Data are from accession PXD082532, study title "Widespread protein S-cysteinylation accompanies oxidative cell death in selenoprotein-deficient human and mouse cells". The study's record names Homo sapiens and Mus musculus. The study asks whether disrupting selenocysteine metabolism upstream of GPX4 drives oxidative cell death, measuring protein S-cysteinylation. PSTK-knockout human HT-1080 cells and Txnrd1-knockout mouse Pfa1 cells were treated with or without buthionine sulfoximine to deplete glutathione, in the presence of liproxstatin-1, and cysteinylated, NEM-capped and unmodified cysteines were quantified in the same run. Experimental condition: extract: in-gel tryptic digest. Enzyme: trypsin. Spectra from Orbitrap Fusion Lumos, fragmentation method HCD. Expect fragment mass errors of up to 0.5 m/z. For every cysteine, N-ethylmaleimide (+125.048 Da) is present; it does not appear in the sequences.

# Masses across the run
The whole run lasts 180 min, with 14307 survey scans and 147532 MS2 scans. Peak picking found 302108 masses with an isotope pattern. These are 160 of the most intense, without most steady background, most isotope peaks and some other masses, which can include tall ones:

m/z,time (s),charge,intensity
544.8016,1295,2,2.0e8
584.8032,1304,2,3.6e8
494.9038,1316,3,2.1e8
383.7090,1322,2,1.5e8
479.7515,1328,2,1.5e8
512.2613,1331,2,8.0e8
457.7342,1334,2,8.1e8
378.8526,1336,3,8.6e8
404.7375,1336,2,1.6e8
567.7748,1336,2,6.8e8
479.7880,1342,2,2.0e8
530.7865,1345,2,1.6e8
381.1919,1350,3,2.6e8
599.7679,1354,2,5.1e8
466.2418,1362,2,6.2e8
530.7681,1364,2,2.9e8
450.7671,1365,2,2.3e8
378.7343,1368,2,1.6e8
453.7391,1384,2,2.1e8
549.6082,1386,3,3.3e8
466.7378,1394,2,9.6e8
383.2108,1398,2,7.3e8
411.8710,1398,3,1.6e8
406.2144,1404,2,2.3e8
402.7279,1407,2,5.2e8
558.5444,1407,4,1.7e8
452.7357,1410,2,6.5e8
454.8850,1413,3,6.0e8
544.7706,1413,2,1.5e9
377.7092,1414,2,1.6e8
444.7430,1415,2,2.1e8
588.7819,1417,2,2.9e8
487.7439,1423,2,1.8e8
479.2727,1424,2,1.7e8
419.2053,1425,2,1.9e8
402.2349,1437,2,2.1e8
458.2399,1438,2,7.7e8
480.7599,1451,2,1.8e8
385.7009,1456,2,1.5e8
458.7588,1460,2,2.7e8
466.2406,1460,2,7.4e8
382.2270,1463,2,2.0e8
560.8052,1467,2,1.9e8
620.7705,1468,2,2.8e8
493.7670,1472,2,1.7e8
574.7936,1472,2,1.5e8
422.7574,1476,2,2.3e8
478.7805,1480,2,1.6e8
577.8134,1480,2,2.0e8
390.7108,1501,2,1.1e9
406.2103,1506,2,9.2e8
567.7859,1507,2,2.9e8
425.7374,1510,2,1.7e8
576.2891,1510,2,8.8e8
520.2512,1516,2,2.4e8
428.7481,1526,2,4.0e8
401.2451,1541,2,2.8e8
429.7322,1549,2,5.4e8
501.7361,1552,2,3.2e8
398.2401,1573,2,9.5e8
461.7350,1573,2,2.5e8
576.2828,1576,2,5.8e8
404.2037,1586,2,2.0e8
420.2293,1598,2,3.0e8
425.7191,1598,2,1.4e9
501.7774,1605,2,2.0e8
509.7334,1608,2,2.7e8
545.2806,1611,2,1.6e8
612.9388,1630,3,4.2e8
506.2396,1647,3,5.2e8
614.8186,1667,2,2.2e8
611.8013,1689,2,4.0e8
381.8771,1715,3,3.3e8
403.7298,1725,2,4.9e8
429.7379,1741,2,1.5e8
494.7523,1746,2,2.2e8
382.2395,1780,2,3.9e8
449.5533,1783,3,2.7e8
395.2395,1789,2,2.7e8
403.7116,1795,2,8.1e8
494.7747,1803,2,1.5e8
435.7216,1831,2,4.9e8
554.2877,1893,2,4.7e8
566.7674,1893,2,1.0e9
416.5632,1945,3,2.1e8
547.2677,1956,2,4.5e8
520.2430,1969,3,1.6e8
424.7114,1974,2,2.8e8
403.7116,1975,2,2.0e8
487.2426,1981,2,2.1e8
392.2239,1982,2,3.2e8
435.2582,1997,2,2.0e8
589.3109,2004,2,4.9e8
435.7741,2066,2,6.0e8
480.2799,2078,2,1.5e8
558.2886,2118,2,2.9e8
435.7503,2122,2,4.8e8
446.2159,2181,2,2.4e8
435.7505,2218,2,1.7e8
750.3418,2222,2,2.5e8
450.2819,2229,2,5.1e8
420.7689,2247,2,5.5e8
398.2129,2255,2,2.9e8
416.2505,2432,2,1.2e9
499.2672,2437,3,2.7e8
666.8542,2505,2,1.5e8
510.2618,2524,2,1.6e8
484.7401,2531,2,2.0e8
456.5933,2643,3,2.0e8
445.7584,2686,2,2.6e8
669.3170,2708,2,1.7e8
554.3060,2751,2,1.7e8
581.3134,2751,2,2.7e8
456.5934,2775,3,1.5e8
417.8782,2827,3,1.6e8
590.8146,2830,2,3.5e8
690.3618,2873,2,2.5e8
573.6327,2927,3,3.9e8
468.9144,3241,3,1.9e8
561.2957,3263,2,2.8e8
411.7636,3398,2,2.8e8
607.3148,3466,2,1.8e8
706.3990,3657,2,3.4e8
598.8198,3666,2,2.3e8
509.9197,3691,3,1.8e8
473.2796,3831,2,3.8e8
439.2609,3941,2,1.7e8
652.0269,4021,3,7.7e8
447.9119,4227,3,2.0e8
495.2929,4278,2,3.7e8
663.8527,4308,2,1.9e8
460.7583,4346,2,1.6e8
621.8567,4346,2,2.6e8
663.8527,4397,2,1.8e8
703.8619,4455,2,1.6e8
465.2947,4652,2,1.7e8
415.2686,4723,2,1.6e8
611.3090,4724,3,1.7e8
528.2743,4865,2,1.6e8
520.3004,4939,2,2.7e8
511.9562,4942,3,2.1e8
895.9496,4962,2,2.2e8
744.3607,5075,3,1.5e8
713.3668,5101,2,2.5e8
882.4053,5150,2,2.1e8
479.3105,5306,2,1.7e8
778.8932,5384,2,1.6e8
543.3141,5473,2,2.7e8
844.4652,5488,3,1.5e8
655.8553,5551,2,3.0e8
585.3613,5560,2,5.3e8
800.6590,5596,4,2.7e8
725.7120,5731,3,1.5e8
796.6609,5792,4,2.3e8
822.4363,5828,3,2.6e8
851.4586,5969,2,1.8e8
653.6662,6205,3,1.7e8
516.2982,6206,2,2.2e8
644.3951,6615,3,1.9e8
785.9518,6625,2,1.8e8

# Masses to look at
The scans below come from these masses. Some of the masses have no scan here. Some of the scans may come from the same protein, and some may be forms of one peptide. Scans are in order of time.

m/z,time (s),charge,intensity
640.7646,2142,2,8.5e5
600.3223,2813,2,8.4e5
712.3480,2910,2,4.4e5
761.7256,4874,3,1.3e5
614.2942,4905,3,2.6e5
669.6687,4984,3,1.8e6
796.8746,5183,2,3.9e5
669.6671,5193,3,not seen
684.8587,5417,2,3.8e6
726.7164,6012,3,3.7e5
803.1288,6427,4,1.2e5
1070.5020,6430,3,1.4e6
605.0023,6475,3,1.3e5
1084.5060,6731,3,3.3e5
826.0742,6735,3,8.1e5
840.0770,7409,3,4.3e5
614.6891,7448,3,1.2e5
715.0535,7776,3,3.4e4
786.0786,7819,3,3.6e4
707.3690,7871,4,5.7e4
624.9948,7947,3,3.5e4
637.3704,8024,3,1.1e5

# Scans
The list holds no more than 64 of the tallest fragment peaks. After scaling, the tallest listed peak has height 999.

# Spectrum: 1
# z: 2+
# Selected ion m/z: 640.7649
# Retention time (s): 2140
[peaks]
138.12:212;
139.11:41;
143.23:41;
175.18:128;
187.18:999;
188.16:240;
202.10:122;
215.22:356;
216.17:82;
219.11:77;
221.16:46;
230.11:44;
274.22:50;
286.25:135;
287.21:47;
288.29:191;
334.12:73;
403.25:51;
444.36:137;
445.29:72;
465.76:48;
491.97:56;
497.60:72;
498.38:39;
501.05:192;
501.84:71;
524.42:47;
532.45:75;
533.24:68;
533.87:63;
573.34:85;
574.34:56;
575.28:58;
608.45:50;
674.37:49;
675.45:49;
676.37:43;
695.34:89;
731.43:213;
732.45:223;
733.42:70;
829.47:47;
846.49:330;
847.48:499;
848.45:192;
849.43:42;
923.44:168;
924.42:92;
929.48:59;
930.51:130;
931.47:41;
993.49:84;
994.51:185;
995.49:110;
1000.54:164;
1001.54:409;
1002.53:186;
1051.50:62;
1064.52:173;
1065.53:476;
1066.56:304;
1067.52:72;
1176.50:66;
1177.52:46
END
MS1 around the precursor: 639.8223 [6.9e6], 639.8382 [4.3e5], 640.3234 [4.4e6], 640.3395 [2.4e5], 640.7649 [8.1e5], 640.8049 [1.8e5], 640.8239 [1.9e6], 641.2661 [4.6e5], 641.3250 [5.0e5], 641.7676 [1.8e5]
Best hit: NDQCYEDIR 90%
Peak labels: 175.18 is y1+ | 288.29 is y2+ | 403.25 is y3+ | 532.45 is y4+ | 695.34 is y5+ | 923.44 is y6+ | 1051.50 is y7+ | 230.11 is b2+ | 993.49 is b7+ | 731.43 is b5-H2O+ | 202.10 is a2+ | 924.42 is y6+ M+1

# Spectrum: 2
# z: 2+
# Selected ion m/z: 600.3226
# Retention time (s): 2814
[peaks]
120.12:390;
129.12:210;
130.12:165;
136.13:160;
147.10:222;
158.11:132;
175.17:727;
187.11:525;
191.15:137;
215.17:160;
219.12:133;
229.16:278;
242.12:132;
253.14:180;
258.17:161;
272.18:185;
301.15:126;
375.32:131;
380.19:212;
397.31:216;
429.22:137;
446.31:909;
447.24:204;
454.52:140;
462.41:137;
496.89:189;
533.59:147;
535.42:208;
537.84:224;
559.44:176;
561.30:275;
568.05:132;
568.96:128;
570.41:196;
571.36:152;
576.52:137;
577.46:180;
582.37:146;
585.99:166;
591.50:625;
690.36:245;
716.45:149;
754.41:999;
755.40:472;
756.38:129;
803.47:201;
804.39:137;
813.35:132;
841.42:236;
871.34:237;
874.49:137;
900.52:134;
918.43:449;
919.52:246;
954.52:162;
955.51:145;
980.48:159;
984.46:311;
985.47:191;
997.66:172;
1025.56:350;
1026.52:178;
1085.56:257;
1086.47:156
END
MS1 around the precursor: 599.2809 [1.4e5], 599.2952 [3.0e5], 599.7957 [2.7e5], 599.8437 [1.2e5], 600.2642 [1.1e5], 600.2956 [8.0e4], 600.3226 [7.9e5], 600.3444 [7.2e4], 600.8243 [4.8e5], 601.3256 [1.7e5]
Best hit: SIVPGNVSSSPR 95%
Peak labels: 175.17 is y1+ | 272.18 is y2+ | 446.31 is y4+ | 803.47 is y8+ | 900.52 is y9+ | 397.31 is b4+ | 754.41 is b8+ | 841.42 is b9+ | 1025.56 is b11+ | 158.11 is y1-NH3+ | 429.22 is y4-NH3+ | 591.50 is prec-H2O++ | 447.24 is y4+ M+1 | 755.40 is b8+ M+1 | 1026.52 is b11+ M+1

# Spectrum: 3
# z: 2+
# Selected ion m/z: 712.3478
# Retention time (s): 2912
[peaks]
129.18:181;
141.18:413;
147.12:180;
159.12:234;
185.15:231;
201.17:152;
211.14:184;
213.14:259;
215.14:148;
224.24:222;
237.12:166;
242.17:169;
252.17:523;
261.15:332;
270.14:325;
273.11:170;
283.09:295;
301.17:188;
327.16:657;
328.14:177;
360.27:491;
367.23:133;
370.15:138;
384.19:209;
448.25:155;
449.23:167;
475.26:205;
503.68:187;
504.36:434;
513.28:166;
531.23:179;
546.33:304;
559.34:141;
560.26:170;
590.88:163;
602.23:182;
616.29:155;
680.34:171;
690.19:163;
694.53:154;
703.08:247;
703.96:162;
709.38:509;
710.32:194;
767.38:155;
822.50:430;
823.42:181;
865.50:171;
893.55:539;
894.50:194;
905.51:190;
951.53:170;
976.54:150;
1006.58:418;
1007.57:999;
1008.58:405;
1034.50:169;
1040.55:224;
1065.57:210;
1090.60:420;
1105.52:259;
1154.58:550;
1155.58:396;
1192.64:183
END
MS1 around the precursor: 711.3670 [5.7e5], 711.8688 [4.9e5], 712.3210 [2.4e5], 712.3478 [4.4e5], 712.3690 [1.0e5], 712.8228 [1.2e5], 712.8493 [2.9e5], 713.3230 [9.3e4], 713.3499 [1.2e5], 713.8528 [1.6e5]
Best hit: (ac)-VQNM(ox)ALYADVGGK 70%
Peak labels: 147.12 is y1+ | 261.15 is y3+ | 360.27 is y4+ | 475.26 is y5+ | 546.33 is y6+ | 709.38 is y7+ | 822.50 is y8+ | 893.55 is y9+ | 1040.55 is y10+ | 1154.58 is y11+ | 270.14 is b2+ | 384.19 is b3+ | 531.23 is b4+ | 602.23 is b5+ | 129.18 is y1-H2O+ | 252.17 is b2-H2O+ | 367.23 is b3-NH3+ | 513.28 is b4-H2O+ | 242.17 is a2+ | 1192.64 is a11+ | 710.32 is y7+ M+1 | 823.42 is y8+ M+1 | 894.50 is y9+ M+1 | 1155.58 is y11+ M+1

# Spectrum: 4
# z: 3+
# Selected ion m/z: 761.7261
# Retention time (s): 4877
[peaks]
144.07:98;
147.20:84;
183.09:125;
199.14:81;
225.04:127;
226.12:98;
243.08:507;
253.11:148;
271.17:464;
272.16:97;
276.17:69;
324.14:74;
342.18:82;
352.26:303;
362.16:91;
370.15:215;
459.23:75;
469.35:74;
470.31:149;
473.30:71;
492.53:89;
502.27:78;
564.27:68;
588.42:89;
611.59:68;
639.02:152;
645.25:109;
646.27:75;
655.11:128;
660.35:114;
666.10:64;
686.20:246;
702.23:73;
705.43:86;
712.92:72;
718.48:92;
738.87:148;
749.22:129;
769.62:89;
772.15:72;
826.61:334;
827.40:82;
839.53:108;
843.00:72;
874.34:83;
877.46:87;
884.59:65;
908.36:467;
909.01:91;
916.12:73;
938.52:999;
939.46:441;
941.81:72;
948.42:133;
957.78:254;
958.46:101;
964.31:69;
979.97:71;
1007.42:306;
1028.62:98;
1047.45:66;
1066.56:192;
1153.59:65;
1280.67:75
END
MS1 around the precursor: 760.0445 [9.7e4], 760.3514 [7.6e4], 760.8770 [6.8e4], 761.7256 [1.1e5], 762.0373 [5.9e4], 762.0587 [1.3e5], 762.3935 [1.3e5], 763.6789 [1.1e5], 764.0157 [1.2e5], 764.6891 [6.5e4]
Best hit: (ac)-EVVVYLDDNQKPPVGEGLNR 80%
Peak labels: 459.23 is y4+ | 588.42 is y5+ | 645.25 is y6+ | 938.52 is y9+ | 1066.56 is y10+ | 655.11 is y12++ | 826.61 is y15++ | 908.36 is y16++ | 957.78 is y17++ | 639.02 is y17+++ | 1007.42 is y18++ | 271.17 is b2+ | 370.15 is b3+ | 469.35 is b4+ | 941.81 is b17++ | 948.42 is y17-H2O++ | 1047.45 is y19-H2O++ | 253.11 is b2-H2O+ | 352.26 is b3-H2O+ | 839.53 is b15-H2O++ | 144.07 is a1+ | 243.08 is a2+ | 342.18 is a3+ | 939.46 is y9+ M+1

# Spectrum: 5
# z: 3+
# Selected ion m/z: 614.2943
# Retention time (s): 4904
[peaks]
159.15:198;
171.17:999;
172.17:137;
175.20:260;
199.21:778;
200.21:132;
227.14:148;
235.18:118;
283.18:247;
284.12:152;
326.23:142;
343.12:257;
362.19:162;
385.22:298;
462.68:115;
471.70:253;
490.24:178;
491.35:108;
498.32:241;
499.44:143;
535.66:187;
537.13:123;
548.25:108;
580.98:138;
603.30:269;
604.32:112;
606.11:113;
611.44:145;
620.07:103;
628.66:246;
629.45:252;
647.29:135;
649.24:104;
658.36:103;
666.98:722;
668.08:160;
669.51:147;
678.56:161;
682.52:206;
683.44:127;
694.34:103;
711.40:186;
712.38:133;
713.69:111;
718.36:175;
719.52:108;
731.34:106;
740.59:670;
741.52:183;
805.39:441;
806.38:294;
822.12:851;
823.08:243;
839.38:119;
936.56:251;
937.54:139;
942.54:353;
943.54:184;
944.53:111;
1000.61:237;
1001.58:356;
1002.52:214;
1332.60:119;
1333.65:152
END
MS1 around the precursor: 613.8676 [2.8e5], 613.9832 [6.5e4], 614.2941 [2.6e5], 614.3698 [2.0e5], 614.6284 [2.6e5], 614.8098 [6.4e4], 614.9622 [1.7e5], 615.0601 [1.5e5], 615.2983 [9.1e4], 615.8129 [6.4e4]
Best hit: VVYFGDSMHSDIFPAR 99%
Peak labels: 175.20 is y1+ | 343.12 is y3+ | 490.24 is y4+ | 603.30 is y5+ | 718.36 is y6+ | 805.39 is y7+ | 942.54 is y8+ | 471.70 is y8++ | 580.98 is y10++ | 1332.60 is y12+ | 666.98 is y12++ | 740.59 is y13++ | 822.12 is y14++ | 199.21 is b2+ | 362.19 is b3+ | 620.07 is b11++ | 326.23 is y3-NH3+ | 1333.65 is b12-H2O+ | 171.17 is a2+ | 548.25 is b5-H2O+ or y14+++ | 604.32 is y5+ M+1 | 806.38 is y7+ M+1 | 943.54 is y8+ M+1

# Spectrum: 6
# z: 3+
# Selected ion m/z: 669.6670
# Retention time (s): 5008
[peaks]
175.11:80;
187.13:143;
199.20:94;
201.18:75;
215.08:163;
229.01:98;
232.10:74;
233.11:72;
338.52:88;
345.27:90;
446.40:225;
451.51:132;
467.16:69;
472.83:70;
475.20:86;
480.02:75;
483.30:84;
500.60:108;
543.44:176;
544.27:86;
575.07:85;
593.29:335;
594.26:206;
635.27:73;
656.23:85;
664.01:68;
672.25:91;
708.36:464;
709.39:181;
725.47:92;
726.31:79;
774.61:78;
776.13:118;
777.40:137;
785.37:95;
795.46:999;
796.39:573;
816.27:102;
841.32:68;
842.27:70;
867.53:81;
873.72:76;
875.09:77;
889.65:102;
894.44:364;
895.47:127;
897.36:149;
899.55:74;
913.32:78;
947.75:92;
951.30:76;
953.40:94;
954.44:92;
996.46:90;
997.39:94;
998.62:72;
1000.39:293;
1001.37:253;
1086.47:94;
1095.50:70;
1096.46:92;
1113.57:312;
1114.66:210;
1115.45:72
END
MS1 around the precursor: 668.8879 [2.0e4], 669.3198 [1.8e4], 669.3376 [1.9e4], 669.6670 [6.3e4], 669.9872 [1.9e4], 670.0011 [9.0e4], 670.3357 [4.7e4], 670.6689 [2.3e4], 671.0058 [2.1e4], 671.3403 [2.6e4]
Best hit: ITNEKGECIVSDFTIGR 99%
Peak labels: 175.11 is y1+ | 232.10 is y2+ | 345.27 is y3+ | 446.40 is y4+ | 593.29 is y5+ | 708.36 is y6+ | 795.46 is y7+ | 894.44 is y8+ | 897.36 is y15++ | 947.75 is y16++ | 215.08 is b2+ | 1000.39 is b8+ | 500.60 is b8++ | 1113.57 is b9+ | 777.40 is y7-H2O+ | 1095.50 is b9-H2O+ | 1096.46 is b9-NH3+ | 187.13 is a2+ | 709.39 is y6+ M+1 | 796.39 is y7+ M+1 | 895.47 is y8+ M+1 | 1114.66 is b9+ M+1

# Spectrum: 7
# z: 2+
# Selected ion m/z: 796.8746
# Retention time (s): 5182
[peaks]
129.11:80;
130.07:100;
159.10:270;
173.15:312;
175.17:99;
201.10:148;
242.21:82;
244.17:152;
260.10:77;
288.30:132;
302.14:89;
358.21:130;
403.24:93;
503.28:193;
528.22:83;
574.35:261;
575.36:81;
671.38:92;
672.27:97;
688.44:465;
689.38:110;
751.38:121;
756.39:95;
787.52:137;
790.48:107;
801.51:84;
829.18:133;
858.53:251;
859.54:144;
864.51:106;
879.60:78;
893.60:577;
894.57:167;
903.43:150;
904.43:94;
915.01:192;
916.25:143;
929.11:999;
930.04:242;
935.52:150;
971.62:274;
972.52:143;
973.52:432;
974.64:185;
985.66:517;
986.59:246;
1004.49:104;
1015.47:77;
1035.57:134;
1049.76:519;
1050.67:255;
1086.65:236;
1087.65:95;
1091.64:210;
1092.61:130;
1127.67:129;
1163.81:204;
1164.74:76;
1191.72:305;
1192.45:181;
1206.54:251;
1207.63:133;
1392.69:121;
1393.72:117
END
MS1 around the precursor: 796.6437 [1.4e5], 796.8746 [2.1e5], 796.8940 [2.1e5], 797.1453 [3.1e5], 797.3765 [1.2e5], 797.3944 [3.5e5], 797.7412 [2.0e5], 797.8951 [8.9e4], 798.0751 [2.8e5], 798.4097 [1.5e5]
Best hit: VTWDSTFCAVNPK 99%
Peak labels: 244.17 is y2+ | 358.21 is y3+ | 528.22 is y5+ | 756.39 is y6+ | 903.43 is y7+ | 1004.49 is y8+ | 1091.64 is y9+ | 1206.54 is y10+ | 1392.69 is y11+ | 201.10 is b2+ | 129.11 is y1-H2O+ | 130.07 is y1-NH3+ | 672.27 is b6-H2O+ | 173.15 is a2+ | 159.10 is imm(W) | 904.43 is y7+ M+1 | 1092.61 is y9+ M+1 | 1207.63 is y10+ M+1 | 1393.72 is y11+ M+1

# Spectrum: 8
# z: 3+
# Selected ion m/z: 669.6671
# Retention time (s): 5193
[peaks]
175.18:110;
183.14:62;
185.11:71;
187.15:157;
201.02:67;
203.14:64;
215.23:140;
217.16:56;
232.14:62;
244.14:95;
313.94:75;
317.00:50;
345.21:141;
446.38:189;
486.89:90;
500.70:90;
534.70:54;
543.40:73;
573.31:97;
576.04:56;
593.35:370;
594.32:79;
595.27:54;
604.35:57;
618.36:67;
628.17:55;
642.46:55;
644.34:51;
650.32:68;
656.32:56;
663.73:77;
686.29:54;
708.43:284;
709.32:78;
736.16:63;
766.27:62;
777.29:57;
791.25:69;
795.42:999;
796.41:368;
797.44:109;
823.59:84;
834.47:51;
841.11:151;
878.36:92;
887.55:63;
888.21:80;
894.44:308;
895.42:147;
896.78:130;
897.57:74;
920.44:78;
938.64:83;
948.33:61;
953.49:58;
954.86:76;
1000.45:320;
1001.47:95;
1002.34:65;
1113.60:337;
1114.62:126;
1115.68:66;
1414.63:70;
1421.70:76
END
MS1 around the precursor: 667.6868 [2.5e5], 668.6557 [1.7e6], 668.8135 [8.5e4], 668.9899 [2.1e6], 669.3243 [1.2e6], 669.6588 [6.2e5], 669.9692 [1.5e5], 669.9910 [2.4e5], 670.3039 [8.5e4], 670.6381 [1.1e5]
Same precursor as scan 6, but 3 min later. Recurring here: scan 6's y1+, y2+, y3+, y4+, y5+, y6+, y7+ and y8+.
Best hit: ITNEKGECIVSDFTIGR 99%
Peak labels: 175.18 is y1+ | 232.14 is y2+ | 345.21 is y3+ | 446.38 is y4+ | 593.35 is y5+ | 708.43 is y6+ | 795.42 is y7+ | 894.44 is y8+ | 618.36 is y10++ | 1421.70 is y12+ | 896.78 is y15++ | 215.23 is b2+ | 1000.45 is b8+ | 500.70 is b8++ | 1113.60 is b9+ | 650.32 is b11++ | 1414.63 is b12+ | 938.64 is y16-H2O++ | 187.15 is a2+ | 663.73 is prec-H2O+++ | 594.32 is y5+ M+1 | 709.32 is y6+ M+1 | 796.41 is y7+ M+1 | 895.42 is y8+ M+1 | 1001.47 is b8+ M+1 | 1114.62 is b9+ M+1

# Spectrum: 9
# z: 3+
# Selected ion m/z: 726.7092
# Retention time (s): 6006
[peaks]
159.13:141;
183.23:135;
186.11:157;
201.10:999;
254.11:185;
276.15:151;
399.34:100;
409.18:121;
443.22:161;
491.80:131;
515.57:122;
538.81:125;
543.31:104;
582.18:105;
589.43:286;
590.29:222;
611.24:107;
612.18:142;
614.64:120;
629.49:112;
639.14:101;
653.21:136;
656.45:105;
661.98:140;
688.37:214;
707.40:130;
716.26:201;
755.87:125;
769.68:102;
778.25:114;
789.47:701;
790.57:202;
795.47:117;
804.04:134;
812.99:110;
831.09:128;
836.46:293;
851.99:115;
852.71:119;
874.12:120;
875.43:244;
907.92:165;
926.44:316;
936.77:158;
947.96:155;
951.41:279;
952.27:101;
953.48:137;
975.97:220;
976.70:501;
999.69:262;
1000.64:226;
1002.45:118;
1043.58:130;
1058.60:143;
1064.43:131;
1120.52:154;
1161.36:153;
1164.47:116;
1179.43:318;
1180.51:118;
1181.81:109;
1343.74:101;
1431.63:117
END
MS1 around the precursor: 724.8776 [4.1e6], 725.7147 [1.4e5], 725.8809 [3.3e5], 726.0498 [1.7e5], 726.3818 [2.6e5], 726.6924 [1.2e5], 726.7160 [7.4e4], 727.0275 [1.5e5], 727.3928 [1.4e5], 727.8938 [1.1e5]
Best hit: DITQQHLCDPLTVSLIEK 99%
Peak labels: 276.15 is y2+ | 589.43 is y5+ | 688.37 is y6+ | 789.47 is y7+ | 999.69 is y9+ | 975.97 is y16++ | 836.46 is b7+ | 1064.43 is b8+ | 1179.43 is b9+ | 639.14 is b10++ | 795.47 is b13++ | 201.10 is a2+ | 790.57 is y7+ M+1 | 1180.51 is b9+ M+1

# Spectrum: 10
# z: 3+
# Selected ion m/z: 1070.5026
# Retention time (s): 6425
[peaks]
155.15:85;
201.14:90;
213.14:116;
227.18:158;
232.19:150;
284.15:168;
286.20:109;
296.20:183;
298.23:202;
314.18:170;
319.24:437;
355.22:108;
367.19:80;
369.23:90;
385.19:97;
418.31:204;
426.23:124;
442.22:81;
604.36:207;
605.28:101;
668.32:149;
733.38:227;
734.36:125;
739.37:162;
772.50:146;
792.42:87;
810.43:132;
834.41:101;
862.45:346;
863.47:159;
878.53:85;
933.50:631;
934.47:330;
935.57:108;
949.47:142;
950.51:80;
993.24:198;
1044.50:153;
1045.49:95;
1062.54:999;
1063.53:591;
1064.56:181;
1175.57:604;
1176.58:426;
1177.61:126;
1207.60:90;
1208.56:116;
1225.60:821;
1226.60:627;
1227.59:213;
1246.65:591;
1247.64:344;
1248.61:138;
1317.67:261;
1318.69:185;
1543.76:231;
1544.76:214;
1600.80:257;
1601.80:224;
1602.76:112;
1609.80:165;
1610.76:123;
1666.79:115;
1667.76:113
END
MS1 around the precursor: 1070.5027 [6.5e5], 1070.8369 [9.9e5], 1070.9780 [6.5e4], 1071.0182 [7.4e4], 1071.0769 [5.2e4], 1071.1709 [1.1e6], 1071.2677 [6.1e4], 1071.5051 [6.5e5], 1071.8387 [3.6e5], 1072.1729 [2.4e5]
Best hit: KSDLFQDDLYPDTAGPEAALEAEEWVSGR 99%
Peak labels: 232.19 is y2+ | 319.24 is y3+ | 418.31 is y4+ | 604.36 is y5+ | 733.38 is y6+ | 367.19 is y6++ | 862.45 is y7+ | 933.50 is y8+ | 1175.57 is y10+ | 1246.65 is y11+ | 1317.67 is y12+ | 1543.76 is y14+ | 772.50 is y14++ | 1600.80 is y15+ | 993.24 is y19++ | 296.20 is b5++ | 834.41 is b7+ | 949.47 is b8+ | 1225.60 is b10+ | 1609.80 is b14+ | 1666.79 is b15+ | 314.18 is b3-NH3+ | 426.23 is b4-H2O+ | 1207.60 is b10-H2O+ | 1208.56 is b10-NH3+ | 1044.50 is b9-H2O+ or y9-H2O+ | 1062.54 is y9+ or b9+ | 605.28 is y5+ M+1 | 734.36 is y6+ M+1 | 863.47 is y7+ M+1 | 934.47 is y8+ M+1 | 950.51 is b8+ M+1 | 1176.58 is y10+ M+1 | 1226.60 is b10+ M+1 | 1247.64 is y11+ M+1 | 1318.69 is y12+ M+1 | 1544.76 is y14+ M+1 | 1601.80 is y15+ M+1 | 1610.76 is b14+ M+1 | 1667.76 is b15+ M+1

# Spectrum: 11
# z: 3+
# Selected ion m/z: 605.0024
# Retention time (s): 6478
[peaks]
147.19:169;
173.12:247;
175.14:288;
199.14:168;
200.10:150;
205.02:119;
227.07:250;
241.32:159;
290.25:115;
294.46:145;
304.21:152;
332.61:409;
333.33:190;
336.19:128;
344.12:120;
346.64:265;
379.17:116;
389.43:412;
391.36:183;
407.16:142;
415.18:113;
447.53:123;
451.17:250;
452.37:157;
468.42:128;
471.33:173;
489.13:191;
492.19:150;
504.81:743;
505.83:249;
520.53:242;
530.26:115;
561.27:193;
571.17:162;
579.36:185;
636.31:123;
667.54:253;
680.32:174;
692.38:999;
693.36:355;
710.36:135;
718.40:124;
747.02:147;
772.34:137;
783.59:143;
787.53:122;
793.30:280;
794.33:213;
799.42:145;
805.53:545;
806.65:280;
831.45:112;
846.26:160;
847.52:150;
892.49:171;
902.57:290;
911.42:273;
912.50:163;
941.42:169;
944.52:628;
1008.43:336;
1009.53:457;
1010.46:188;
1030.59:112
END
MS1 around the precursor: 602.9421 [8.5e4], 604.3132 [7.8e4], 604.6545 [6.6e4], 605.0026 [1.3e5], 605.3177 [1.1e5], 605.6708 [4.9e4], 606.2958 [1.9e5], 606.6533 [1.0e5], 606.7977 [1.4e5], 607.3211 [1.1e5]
Best hit: SLLHQLLPEDFLM(ox)LK 99%
Peak labels: 147.19 is y1+ | 407.16 is y3+ | 667.54 is y5+ | 911.42 is y7+ | 1008.43 is y8+ | 504.81 is y8++ | 451.17 is b4+ | 579.36 is b5+ | 290.25 is b5++ | 692.38 is b6+ | 805.53 is b7+ | 902.57 is b8+ | 173.12 is a2+ | 561.27 is y9++ or b5-H2O+ | 693.36 is b6+ M+1 | 806.65 is b7+ M+1 | 912.50 is y7+ M+1

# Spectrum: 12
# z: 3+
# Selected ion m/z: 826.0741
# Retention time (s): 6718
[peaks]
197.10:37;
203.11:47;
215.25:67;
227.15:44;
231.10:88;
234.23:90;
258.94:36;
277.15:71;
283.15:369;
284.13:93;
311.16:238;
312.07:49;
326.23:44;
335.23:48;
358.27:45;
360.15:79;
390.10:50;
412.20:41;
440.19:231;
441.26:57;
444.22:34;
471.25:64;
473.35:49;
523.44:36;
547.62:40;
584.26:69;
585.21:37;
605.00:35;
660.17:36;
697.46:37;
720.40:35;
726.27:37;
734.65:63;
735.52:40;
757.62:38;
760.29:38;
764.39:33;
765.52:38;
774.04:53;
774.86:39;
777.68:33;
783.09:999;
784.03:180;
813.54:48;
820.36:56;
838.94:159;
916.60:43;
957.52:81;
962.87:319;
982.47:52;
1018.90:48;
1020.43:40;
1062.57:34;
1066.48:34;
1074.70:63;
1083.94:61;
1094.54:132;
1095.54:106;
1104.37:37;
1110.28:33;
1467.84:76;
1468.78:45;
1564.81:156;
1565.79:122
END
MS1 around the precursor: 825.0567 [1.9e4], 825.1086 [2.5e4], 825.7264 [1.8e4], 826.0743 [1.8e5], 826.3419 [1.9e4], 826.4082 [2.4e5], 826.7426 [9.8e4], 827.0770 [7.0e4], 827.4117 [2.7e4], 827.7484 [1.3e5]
Best hit: YFEITEEPPYIHFLNTFTSK 99%
Peak labels: 234.23 is y2+ | 335.23 is y3+ | 697.46 is y6+ | 957.52 is y8+ | 1094.54 is y9+ | 1467.84 is y12+ | 1564.81 is y13+ | 783.09 is y13++ | 962.87 is y16++ | 311.16 is b2+ | 440.19 is b3+ | 760.29 is b12++ | 1062.57 is b17-H2O++ | 283.15 is a2+ | 412.20 is a3+ | 441.26 is b3+ M+1 | 1095.54 is y9+ M+1 | 1468.78 is y12+ M+1 | 1565.79 is y13+ M+1

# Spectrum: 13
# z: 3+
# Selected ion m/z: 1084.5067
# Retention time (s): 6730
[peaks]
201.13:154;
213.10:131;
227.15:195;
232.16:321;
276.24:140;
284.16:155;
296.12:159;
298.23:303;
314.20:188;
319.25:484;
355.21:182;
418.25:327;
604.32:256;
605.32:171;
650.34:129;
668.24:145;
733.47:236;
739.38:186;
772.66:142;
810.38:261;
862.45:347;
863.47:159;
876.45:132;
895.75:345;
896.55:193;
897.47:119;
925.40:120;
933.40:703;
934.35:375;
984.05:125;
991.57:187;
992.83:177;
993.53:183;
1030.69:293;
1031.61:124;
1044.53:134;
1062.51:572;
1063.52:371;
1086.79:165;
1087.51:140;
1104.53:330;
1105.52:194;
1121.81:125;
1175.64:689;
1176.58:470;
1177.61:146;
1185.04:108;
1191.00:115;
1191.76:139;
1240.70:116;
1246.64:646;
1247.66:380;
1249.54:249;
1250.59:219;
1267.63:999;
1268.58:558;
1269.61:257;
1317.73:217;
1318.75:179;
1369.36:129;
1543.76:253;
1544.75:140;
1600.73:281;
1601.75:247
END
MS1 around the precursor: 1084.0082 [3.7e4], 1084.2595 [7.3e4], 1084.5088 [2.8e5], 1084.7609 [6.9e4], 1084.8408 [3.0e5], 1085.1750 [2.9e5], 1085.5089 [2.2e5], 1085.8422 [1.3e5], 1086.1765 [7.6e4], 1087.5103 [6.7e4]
Relative to scan 10, the neutral mass is about 42.01 Da heavier. Shared peaks include scan 10's y7+, y8+, y10+, y11+, y12+, y14+, y14++ and y15+. Shifted by that mass: scan 10's b7+ to 876.45, b8+ to 991.57, b10+ to 1267.63.
Best hit: (ac)-KSDLFQDDLYPDTAGPEAALEAEEWVSGR 55%
Peak labels: 232.16 is y2+ | 319.25 is y3+ | 418.25 is y4+ | 604.32 is y5+ | 733.47 is y6+ | 862.45 is y7+ | 933.40 is y8+ | 1062.51 is y9+ | 1175.64 is y10+ | 1246.64 is y11+ | 1317.73 is y12+ | 1543.76 is y14+ | 772.66 is y14++ | 1600.73 is y15+ | 876.45 is b7+ | 991.57 is b8+ | 1104.53 is b9+ | 1267.63 is b10+ | 1044.53 is y9-H2O+ | 984.05 is y19-H2O++ | 355.21 is b3-H2O+ | 1087.51 is b9-NH3+ | 1249.54 is b10-H2O+ | 863.47 is y7+ M+1 | 934.35 is y8+ M+1 | 1063.52 is y9+ M+1 | 1105.52 is b9+ M+1 | 1176.58 is y10+ M+1 | 1247.66 is y11+ M+1 | 1268.58 is b10+ M+1 | 1318.75 is y12+ M+1 | 1544.75 is y14+ M+1 | 1601.75 is y15+ M+1

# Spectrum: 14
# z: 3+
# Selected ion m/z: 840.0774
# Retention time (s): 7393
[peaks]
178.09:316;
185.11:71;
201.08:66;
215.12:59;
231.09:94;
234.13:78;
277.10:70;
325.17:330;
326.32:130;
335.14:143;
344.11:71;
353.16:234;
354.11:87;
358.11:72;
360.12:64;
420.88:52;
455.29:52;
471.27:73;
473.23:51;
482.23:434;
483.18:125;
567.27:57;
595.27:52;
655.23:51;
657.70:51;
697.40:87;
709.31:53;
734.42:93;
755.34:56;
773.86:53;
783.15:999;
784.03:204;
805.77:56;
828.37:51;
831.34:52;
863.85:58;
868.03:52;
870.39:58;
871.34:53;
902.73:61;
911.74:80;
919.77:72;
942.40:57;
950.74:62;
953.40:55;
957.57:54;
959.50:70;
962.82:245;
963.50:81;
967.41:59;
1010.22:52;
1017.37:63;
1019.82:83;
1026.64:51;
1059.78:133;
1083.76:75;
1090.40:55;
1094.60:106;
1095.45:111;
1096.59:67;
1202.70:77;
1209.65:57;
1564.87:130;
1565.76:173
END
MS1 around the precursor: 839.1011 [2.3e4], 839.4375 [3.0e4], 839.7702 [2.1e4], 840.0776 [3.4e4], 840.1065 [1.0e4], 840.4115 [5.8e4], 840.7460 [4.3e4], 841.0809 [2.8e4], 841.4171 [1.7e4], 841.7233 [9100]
Relative to scan 12, this peptide measures about 42.01 Da heavier. Shared peaks include scan 12's y2+, y6+, y8+, y9+, y13+, y13++ and y16++. Shifted by that mass: that scan's b2+ to 353.16.
Best hit: (ac)-YFEITEEPPYIHFLNTFTSK 80%
Peak labels: 234.13 is y2+ | 697.40 is y6+ | 957.57 is y8+ | 1094.60 is y9+ | 734.42 is y12++ | 1564.87 is y13+ | 783.15 is y13++ | 962.82 is y16++ | 353.16 is b2+ | 595.27 is b4+ | 959.50 is b15-H2O++ | 178.09 is a1+ | 325.17 is a2+ | 567.27 is a4+ | 335.14 is y3+ or b2-H2O+ | 482.23 is b3+ or y4+

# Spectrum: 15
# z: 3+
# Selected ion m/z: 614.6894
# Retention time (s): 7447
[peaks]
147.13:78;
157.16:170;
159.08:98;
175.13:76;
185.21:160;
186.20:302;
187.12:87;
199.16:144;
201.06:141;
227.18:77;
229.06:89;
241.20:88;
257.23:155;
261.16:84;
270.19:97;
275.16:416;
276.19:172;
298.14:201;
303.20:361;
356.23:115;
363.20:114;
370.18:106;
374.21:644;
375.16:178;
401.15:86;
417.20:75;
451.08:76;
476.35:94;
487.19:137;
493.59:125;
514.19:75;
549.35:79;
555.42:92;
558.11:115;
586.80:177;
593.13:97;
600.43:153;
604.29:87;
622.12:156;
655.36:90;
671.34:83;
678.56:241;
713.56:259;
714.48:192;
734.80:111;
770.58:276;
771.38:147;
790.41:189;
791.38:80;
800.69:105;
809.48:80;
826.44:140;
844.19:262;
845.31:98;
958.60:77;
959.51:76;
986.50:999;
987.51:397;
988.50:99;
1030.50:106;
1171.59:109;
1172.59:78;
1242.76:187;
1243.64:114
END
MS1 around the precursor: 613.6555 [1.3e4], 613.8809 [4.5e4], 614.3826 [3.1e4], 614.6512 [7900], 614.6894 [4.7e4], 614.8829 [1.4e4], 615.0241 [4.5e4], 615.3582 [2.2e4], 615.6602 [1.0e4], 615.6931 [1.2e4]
Best hit: (ac)-IFALLAGKPVWQLSEK 90%
Peak labels: 147.13 is y1+ | 276.19 is y2+ | 363.20 is y3+ | 476.35 is y4+ | 604.29 is y5+ | 790.41 is y6+ | 986.50 is y8+ | 558.11 is y9++ | 1171.59 is y10+ | 586.80 is y10++ | 1242.76 is y11+ | 622.12 is y11++ | 678.56 is y12++ | 770.58 is y14++ | 514.19 is y14+++ | 844.19 is y15++ | 303.20 is b2+ | 374.21 is b3+ | 487.19 is b4+ | 600.43 is b5+ | 671.34 is b6+ | 356.23 is b3-H2O+ | 275.16 is a2+ | 159.08 is imm(W) | 375.16 is b3+ M+1 | 791.38 is y6+ M+1 | 987.51 is y8+ M+1 | 1172.59 is y10+ M+1 | 1243.64 is y11+ M+1

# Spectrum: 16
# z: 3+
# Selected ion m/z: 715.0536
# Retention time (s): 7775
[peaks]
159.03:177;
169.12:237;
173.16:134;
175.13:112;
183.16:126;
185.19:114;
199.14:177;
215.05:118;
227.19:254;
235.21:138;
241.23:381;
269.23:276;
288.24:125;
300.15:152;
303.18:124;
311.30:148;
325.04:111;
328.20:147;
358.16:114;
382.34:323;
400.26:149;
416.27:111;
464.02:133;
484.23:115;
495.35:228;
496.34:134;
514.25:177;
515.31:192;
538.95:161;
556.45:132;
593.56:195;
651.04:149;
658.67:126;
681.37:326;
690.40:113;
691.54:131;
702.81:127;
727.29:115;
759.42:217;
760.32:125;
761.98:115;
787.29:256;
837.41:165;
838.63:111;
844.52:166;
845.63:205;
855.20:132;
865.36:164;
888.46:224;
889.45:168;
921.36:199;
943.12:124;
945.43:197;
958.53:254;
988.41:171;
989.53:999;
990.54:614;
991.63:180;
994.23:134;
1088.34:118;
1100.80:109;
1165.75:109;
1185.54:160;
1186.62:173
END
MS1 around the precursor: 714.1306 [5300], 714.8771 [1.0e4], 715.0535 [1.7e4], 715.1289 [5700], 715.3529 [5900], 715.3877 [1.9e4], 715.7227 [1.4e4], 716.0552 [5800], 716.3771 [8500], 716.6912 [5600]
Best hit: (ac)-LILLWYNPVTEEDVQLR 85%
Peak labels: 175.13 is y1+ | 288.24 is y2+ | 416.27 is y3+ | 515.31 is y4+ | 759.42 is y6+ | 888.46 is y7+ | 989.53 is y8+ | 1185.54 is y10+ | 593.56 is y10++ | 269.23 is b2+ | 382.34 is b3+ | 681.37 is b5+ | 844.52 is b6+ | 958.53 is b7+ | 241.23 is a2+ | 495.35 is b4+ or y8++ | 159.03 is imm(W) | 760.32 is y6+ M+1 | 990.54 is y8+ M+1

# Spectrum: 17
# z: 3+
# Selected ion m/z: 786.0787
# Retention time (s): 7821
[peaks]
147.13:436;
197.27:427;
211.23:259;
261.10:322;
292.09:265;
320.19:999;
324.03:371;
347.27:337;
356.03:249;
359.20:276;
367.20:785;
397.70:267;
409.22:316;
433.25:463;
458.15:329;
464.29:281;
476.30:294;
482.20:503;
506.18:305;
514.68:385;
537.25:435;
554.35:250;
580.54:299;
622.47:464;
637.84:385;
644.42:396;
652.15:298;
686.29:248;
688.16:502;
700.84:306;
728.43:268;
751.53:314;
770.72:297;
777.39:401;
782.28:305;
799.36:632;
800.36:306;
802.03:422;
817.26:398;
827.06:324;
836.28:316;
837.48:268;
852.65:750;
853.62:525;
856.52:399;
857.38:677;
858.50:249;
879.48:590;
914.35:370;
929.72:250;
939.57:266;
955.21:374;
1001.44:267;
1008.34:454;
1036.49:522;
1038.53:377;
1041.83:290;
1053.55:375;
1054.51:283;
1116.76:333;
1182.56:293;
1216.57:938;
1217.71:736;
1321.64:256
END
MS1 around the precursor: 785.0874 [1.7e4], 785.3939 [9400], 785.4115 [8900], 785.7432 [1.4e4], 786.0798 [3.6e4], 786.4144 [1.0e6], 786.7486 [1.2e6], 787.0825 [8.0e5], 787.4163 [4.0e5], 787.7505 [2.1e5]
Best hit: (ac)-YNLPESAPLIYNSFAQFLVK 80%
Peak labels: 147.13 is y1+ | 359.20 is y3+ | 506.18 is y4+ | 852.65 is y7+ | 939.57 is y8+ | 1053.55 is y9+ | 1216.57 is y10+ | 770.72 is y13++ | 320.19 is b2+ | 433.25 is b3+ | 817.26 is b7+ | 652.15 is b11++ | 728.43 is b6-H2O+ | 292.09 is a2+ | 914.35 is b8+ or y16++ | 853.62 is y7+ M+1 | 1054.51 is y9+ M+1 | 1217.71 is y10+ M+1

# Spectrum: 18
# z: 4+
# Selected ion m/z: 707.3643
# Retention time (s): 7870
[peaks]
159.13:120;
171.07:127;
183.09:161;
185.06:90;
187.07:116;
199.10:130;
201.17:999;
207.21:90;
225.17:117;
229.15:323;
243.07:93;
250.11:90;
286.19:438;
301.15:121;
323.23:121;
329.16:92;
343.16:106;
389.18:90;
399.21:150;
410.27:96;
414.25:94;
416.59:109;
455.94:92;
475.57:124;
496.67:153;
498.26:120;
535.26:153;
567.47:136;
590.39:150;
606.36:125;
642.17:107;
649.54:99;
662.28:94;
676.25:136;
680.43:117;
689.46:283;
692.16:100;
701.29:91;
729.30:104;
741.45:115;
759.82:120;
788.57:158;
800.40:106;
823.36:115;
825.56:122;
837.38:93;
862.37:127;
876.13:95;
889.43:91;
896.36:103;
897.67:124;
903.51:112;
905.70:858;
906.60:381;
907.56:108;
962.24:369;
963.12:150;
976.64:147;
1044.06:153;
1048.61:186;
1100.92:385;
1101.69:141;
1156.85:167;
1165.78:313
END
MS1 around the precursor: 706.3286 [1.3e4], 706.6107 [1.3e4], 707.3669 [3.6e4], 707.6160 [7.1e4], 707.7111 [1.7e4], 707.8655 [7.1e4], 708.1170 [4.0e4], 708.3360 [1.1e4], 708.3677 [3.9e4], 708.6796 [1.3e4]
Best hit: DLGLVENYISFYDHLASLWDSLKK 99%
Peak labels: 590.39 is y5+ | 889.43 is y7+ | 976.64 is y8+ | 649.54 is y11++ | 788.57 is y13++ | 905.70 is y15++ | 962.24 is y16++ | 1100.92 is y18++ | 229.15 is b2+ | 286.19 is b3+ | 399.21 is b4+ | 498.26 is b5+ | 741.45 is b7+ | 201.17 is a2+ | 159.13 is imm(W)

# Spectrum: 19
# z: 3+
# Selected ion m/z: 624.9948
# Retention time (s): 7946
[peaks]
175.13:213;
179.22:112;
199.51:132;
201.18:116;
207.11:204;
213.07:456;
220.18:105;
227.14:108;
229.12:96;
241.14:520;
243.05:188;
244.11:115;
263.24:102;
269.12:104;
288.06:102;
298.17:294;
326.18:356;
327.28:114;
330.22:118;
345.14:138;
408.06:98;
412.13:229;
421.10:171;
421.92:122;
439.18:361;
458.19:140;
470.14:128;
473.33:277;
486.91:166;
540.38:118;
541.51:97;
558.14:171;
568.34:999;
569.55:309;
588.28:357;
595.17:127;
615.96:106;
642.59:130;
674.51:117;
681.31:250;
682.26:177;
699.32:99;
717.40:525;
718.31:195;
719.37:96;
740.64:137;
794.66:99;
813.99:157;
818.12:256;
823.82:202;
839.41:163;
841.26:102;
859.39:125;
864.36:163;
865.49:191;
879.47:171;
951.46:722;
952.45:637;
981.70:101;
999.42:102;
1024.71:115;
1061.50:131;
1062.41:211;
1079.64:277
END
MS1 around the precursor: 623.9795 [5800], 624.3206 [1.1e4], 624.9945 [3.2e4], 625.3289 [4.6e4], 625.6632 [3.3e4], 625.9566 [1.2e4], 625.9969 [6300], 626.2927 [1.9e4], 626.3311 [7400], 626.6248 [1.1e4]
Best hit: (+26)-EGILELLQSFEDQGLR 90%
Peak labels: 175.13 is y1+ | 345.14 is y3+ | 473.33 is y4+ | 588.28 is y5+ | 717.40 is y6+ | 864.36 is y7+ | 951.46 is y8+ | 1079.64 is y9+ | 540.38 is y9++ | 859.39 is y15++ | 213.07 is b2+ | 326.18 is b3+ | 439.18 is b4+ | 568.34 is b5+ | 681.31 is b6+ | 699.32 is y6-H2O+ | 298.17 is a3+ | 718.31 is y6+ M+1

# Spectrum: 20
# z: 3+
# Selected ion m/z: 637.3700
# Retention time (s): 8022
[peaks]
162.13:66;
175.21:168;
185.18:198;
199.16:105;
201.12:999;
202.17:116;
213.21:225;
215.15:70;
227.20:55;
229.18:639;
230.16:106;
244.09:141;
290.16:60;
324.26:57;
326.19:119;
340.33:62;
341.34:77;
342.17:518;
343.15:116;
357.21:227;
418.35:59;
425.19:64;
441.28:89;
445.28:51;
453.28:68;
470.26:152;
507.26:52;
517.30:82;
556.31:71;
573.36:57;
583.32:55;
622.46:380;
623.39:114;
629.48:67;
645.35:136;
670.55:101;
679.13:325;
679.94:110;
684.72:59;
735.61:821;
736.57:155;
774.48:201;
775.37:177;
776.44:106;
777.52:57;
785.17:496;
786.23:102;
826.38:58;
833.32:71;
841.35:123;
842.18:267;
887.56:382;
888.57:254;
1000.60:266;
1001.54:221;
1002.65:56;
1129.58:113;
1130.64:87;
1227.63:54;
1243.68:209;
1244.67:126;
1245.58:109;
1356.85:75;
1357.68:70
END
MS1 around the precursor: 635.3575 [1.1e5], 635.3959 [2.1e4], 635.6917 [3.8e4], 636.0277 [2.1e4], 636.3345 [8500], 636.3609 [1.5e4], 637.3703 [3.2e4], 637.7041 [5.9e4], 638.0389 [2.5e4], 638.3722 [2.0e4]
Best hit: DLLVLLNEILEQVKDR 99%
Peak labels: 175.21 is y1+ | 290.16 is y2+ | 418.35 is y3+ | 517.30 is y4+ | 645.35 is y5+ | 774.48 is y6+ | 887.56 is y7+ | 1000.60 is y8+ | 1129.58 is y9+ | 1243.68 is y10+ | 622.46 is y10++ | 1356.85 is y11+ | 679.13 is y11++ | 453.28 is y11+++ | 735.61 is y12++ | 785.17 is y13++ | 841.35 is y14++ | 229.18 is b2+ | 342.17 is b3+ | 441.28 is b4+ | 556.31 is y9-H2O++ | 324.26 is b3-H2O+ | 201.12 is a2+ | 888.57 is y7+ M+1 | 1130.64 is y9+ M+1 | 1244.67 is y10+ M+1 | 1357.68 is y11+ M+1

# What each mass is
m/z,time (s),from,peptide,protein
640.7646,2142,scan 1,NDQCYEDIR,CORO1B
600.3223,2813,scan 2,SIVPGNVSSSPR,INTS7
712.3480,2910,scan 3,(ac)-VQNM(ox)ALYADVGGK (uncertain),"SSR4, if the peptide is right"
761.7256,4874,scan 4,(ac)-EVVVYLDDNQKPPVGEGLNR (uncertain),"NUP98, if the peptide is right"
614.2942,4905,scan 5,VVYFGDSMHSDIFPAR,NT5DC1
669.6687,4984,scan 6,ITNEKGECIVSDFTIGR,NUP98
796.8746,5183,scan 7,VTWDSTFCAVNPK,CORO1B
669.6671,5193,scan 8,ITNEKGECIVSDFTIGR,NUP98
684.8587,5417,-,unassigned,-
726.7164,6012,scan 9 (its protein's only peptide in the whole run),DITQQHLCDPLTVSLIEK,MCM3AP (rests on one peptide)
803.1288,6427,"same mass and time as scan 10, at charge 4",KSDLFQDDLYPDTAGPEAALEAEEWVSGR,CORO1B
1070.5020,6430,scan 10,KSDLFQDDLYPDTAGPEAALEAEEWVSGR,CORO1B
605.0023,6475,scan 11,SLLHQLLPEDFLM(ox)LK,ZNFX1
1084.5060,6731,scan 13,(ac)-KSDLFQDDLYPDTAGPEAALEAEEWVSGR (uncertain),"CORO1B, if the peptide is right"
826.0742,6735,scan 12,YFEITEEPPYIHFLNTFTSK,CORO1B
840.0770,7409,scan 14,(ac)-YFEITEEPPYIHFLNTFTSK (uncertain),"CORO1B, if the peptide is right"
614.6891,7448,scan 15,(ac)-IFALLAGKPVWQLSEK,NUP98
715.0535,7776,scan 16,(ac)-LILLWYNPVTEEDVQLR,NCAPG
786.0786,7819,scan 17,(ac)-YNLPESAPLIYNSFAQFLVK (uncertain),"NT5DC1, if the peptide is right"
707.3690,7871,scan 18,DLGLVENYISFYDHLASLWDSLKK,ZNFX1
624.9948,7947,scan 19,(+26)-EGILELLQSFEDQGLR,ZNFX1
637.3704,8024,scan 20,DLLVLLNEILEQVKDR,NCAPG

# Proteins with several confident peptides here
- Scans 1, 7, 10 and 12: 4 peptides of Coronin-1B (CORO1B, Q9BR76, Homo sapiens). These scans cover residues 22-30, 34-46, 294-313 and 355-383 of its 489 residues. Scans 13 and 14 may belong here too.
- Scans 6, 8 and 15: 2 peptides of Nuclear pore complex protein Nup98-Nup96 (NUP98, P52948, Homo sapiens). These scans cover residues 753-769 and 1398-1413 of its 1817 residues. Scan 4 may belong here too.
- Scans 11, 18 and 19: 3 peptides of NFX1-type zinc finger-containing protein 1 (ZNFX1, Q9P2E3, Homo sapiens). These scans cover residues 386-401, 1672-1686 and 1698-1721 of its 1918 residues.
- Scans 16 and 20: 2 peptides of Condensin complex subunit 3 (NCAPG, Q9BPX3, Homo sapiens). These scans cover residues 733-749 and 866-881 of its 1015 residues.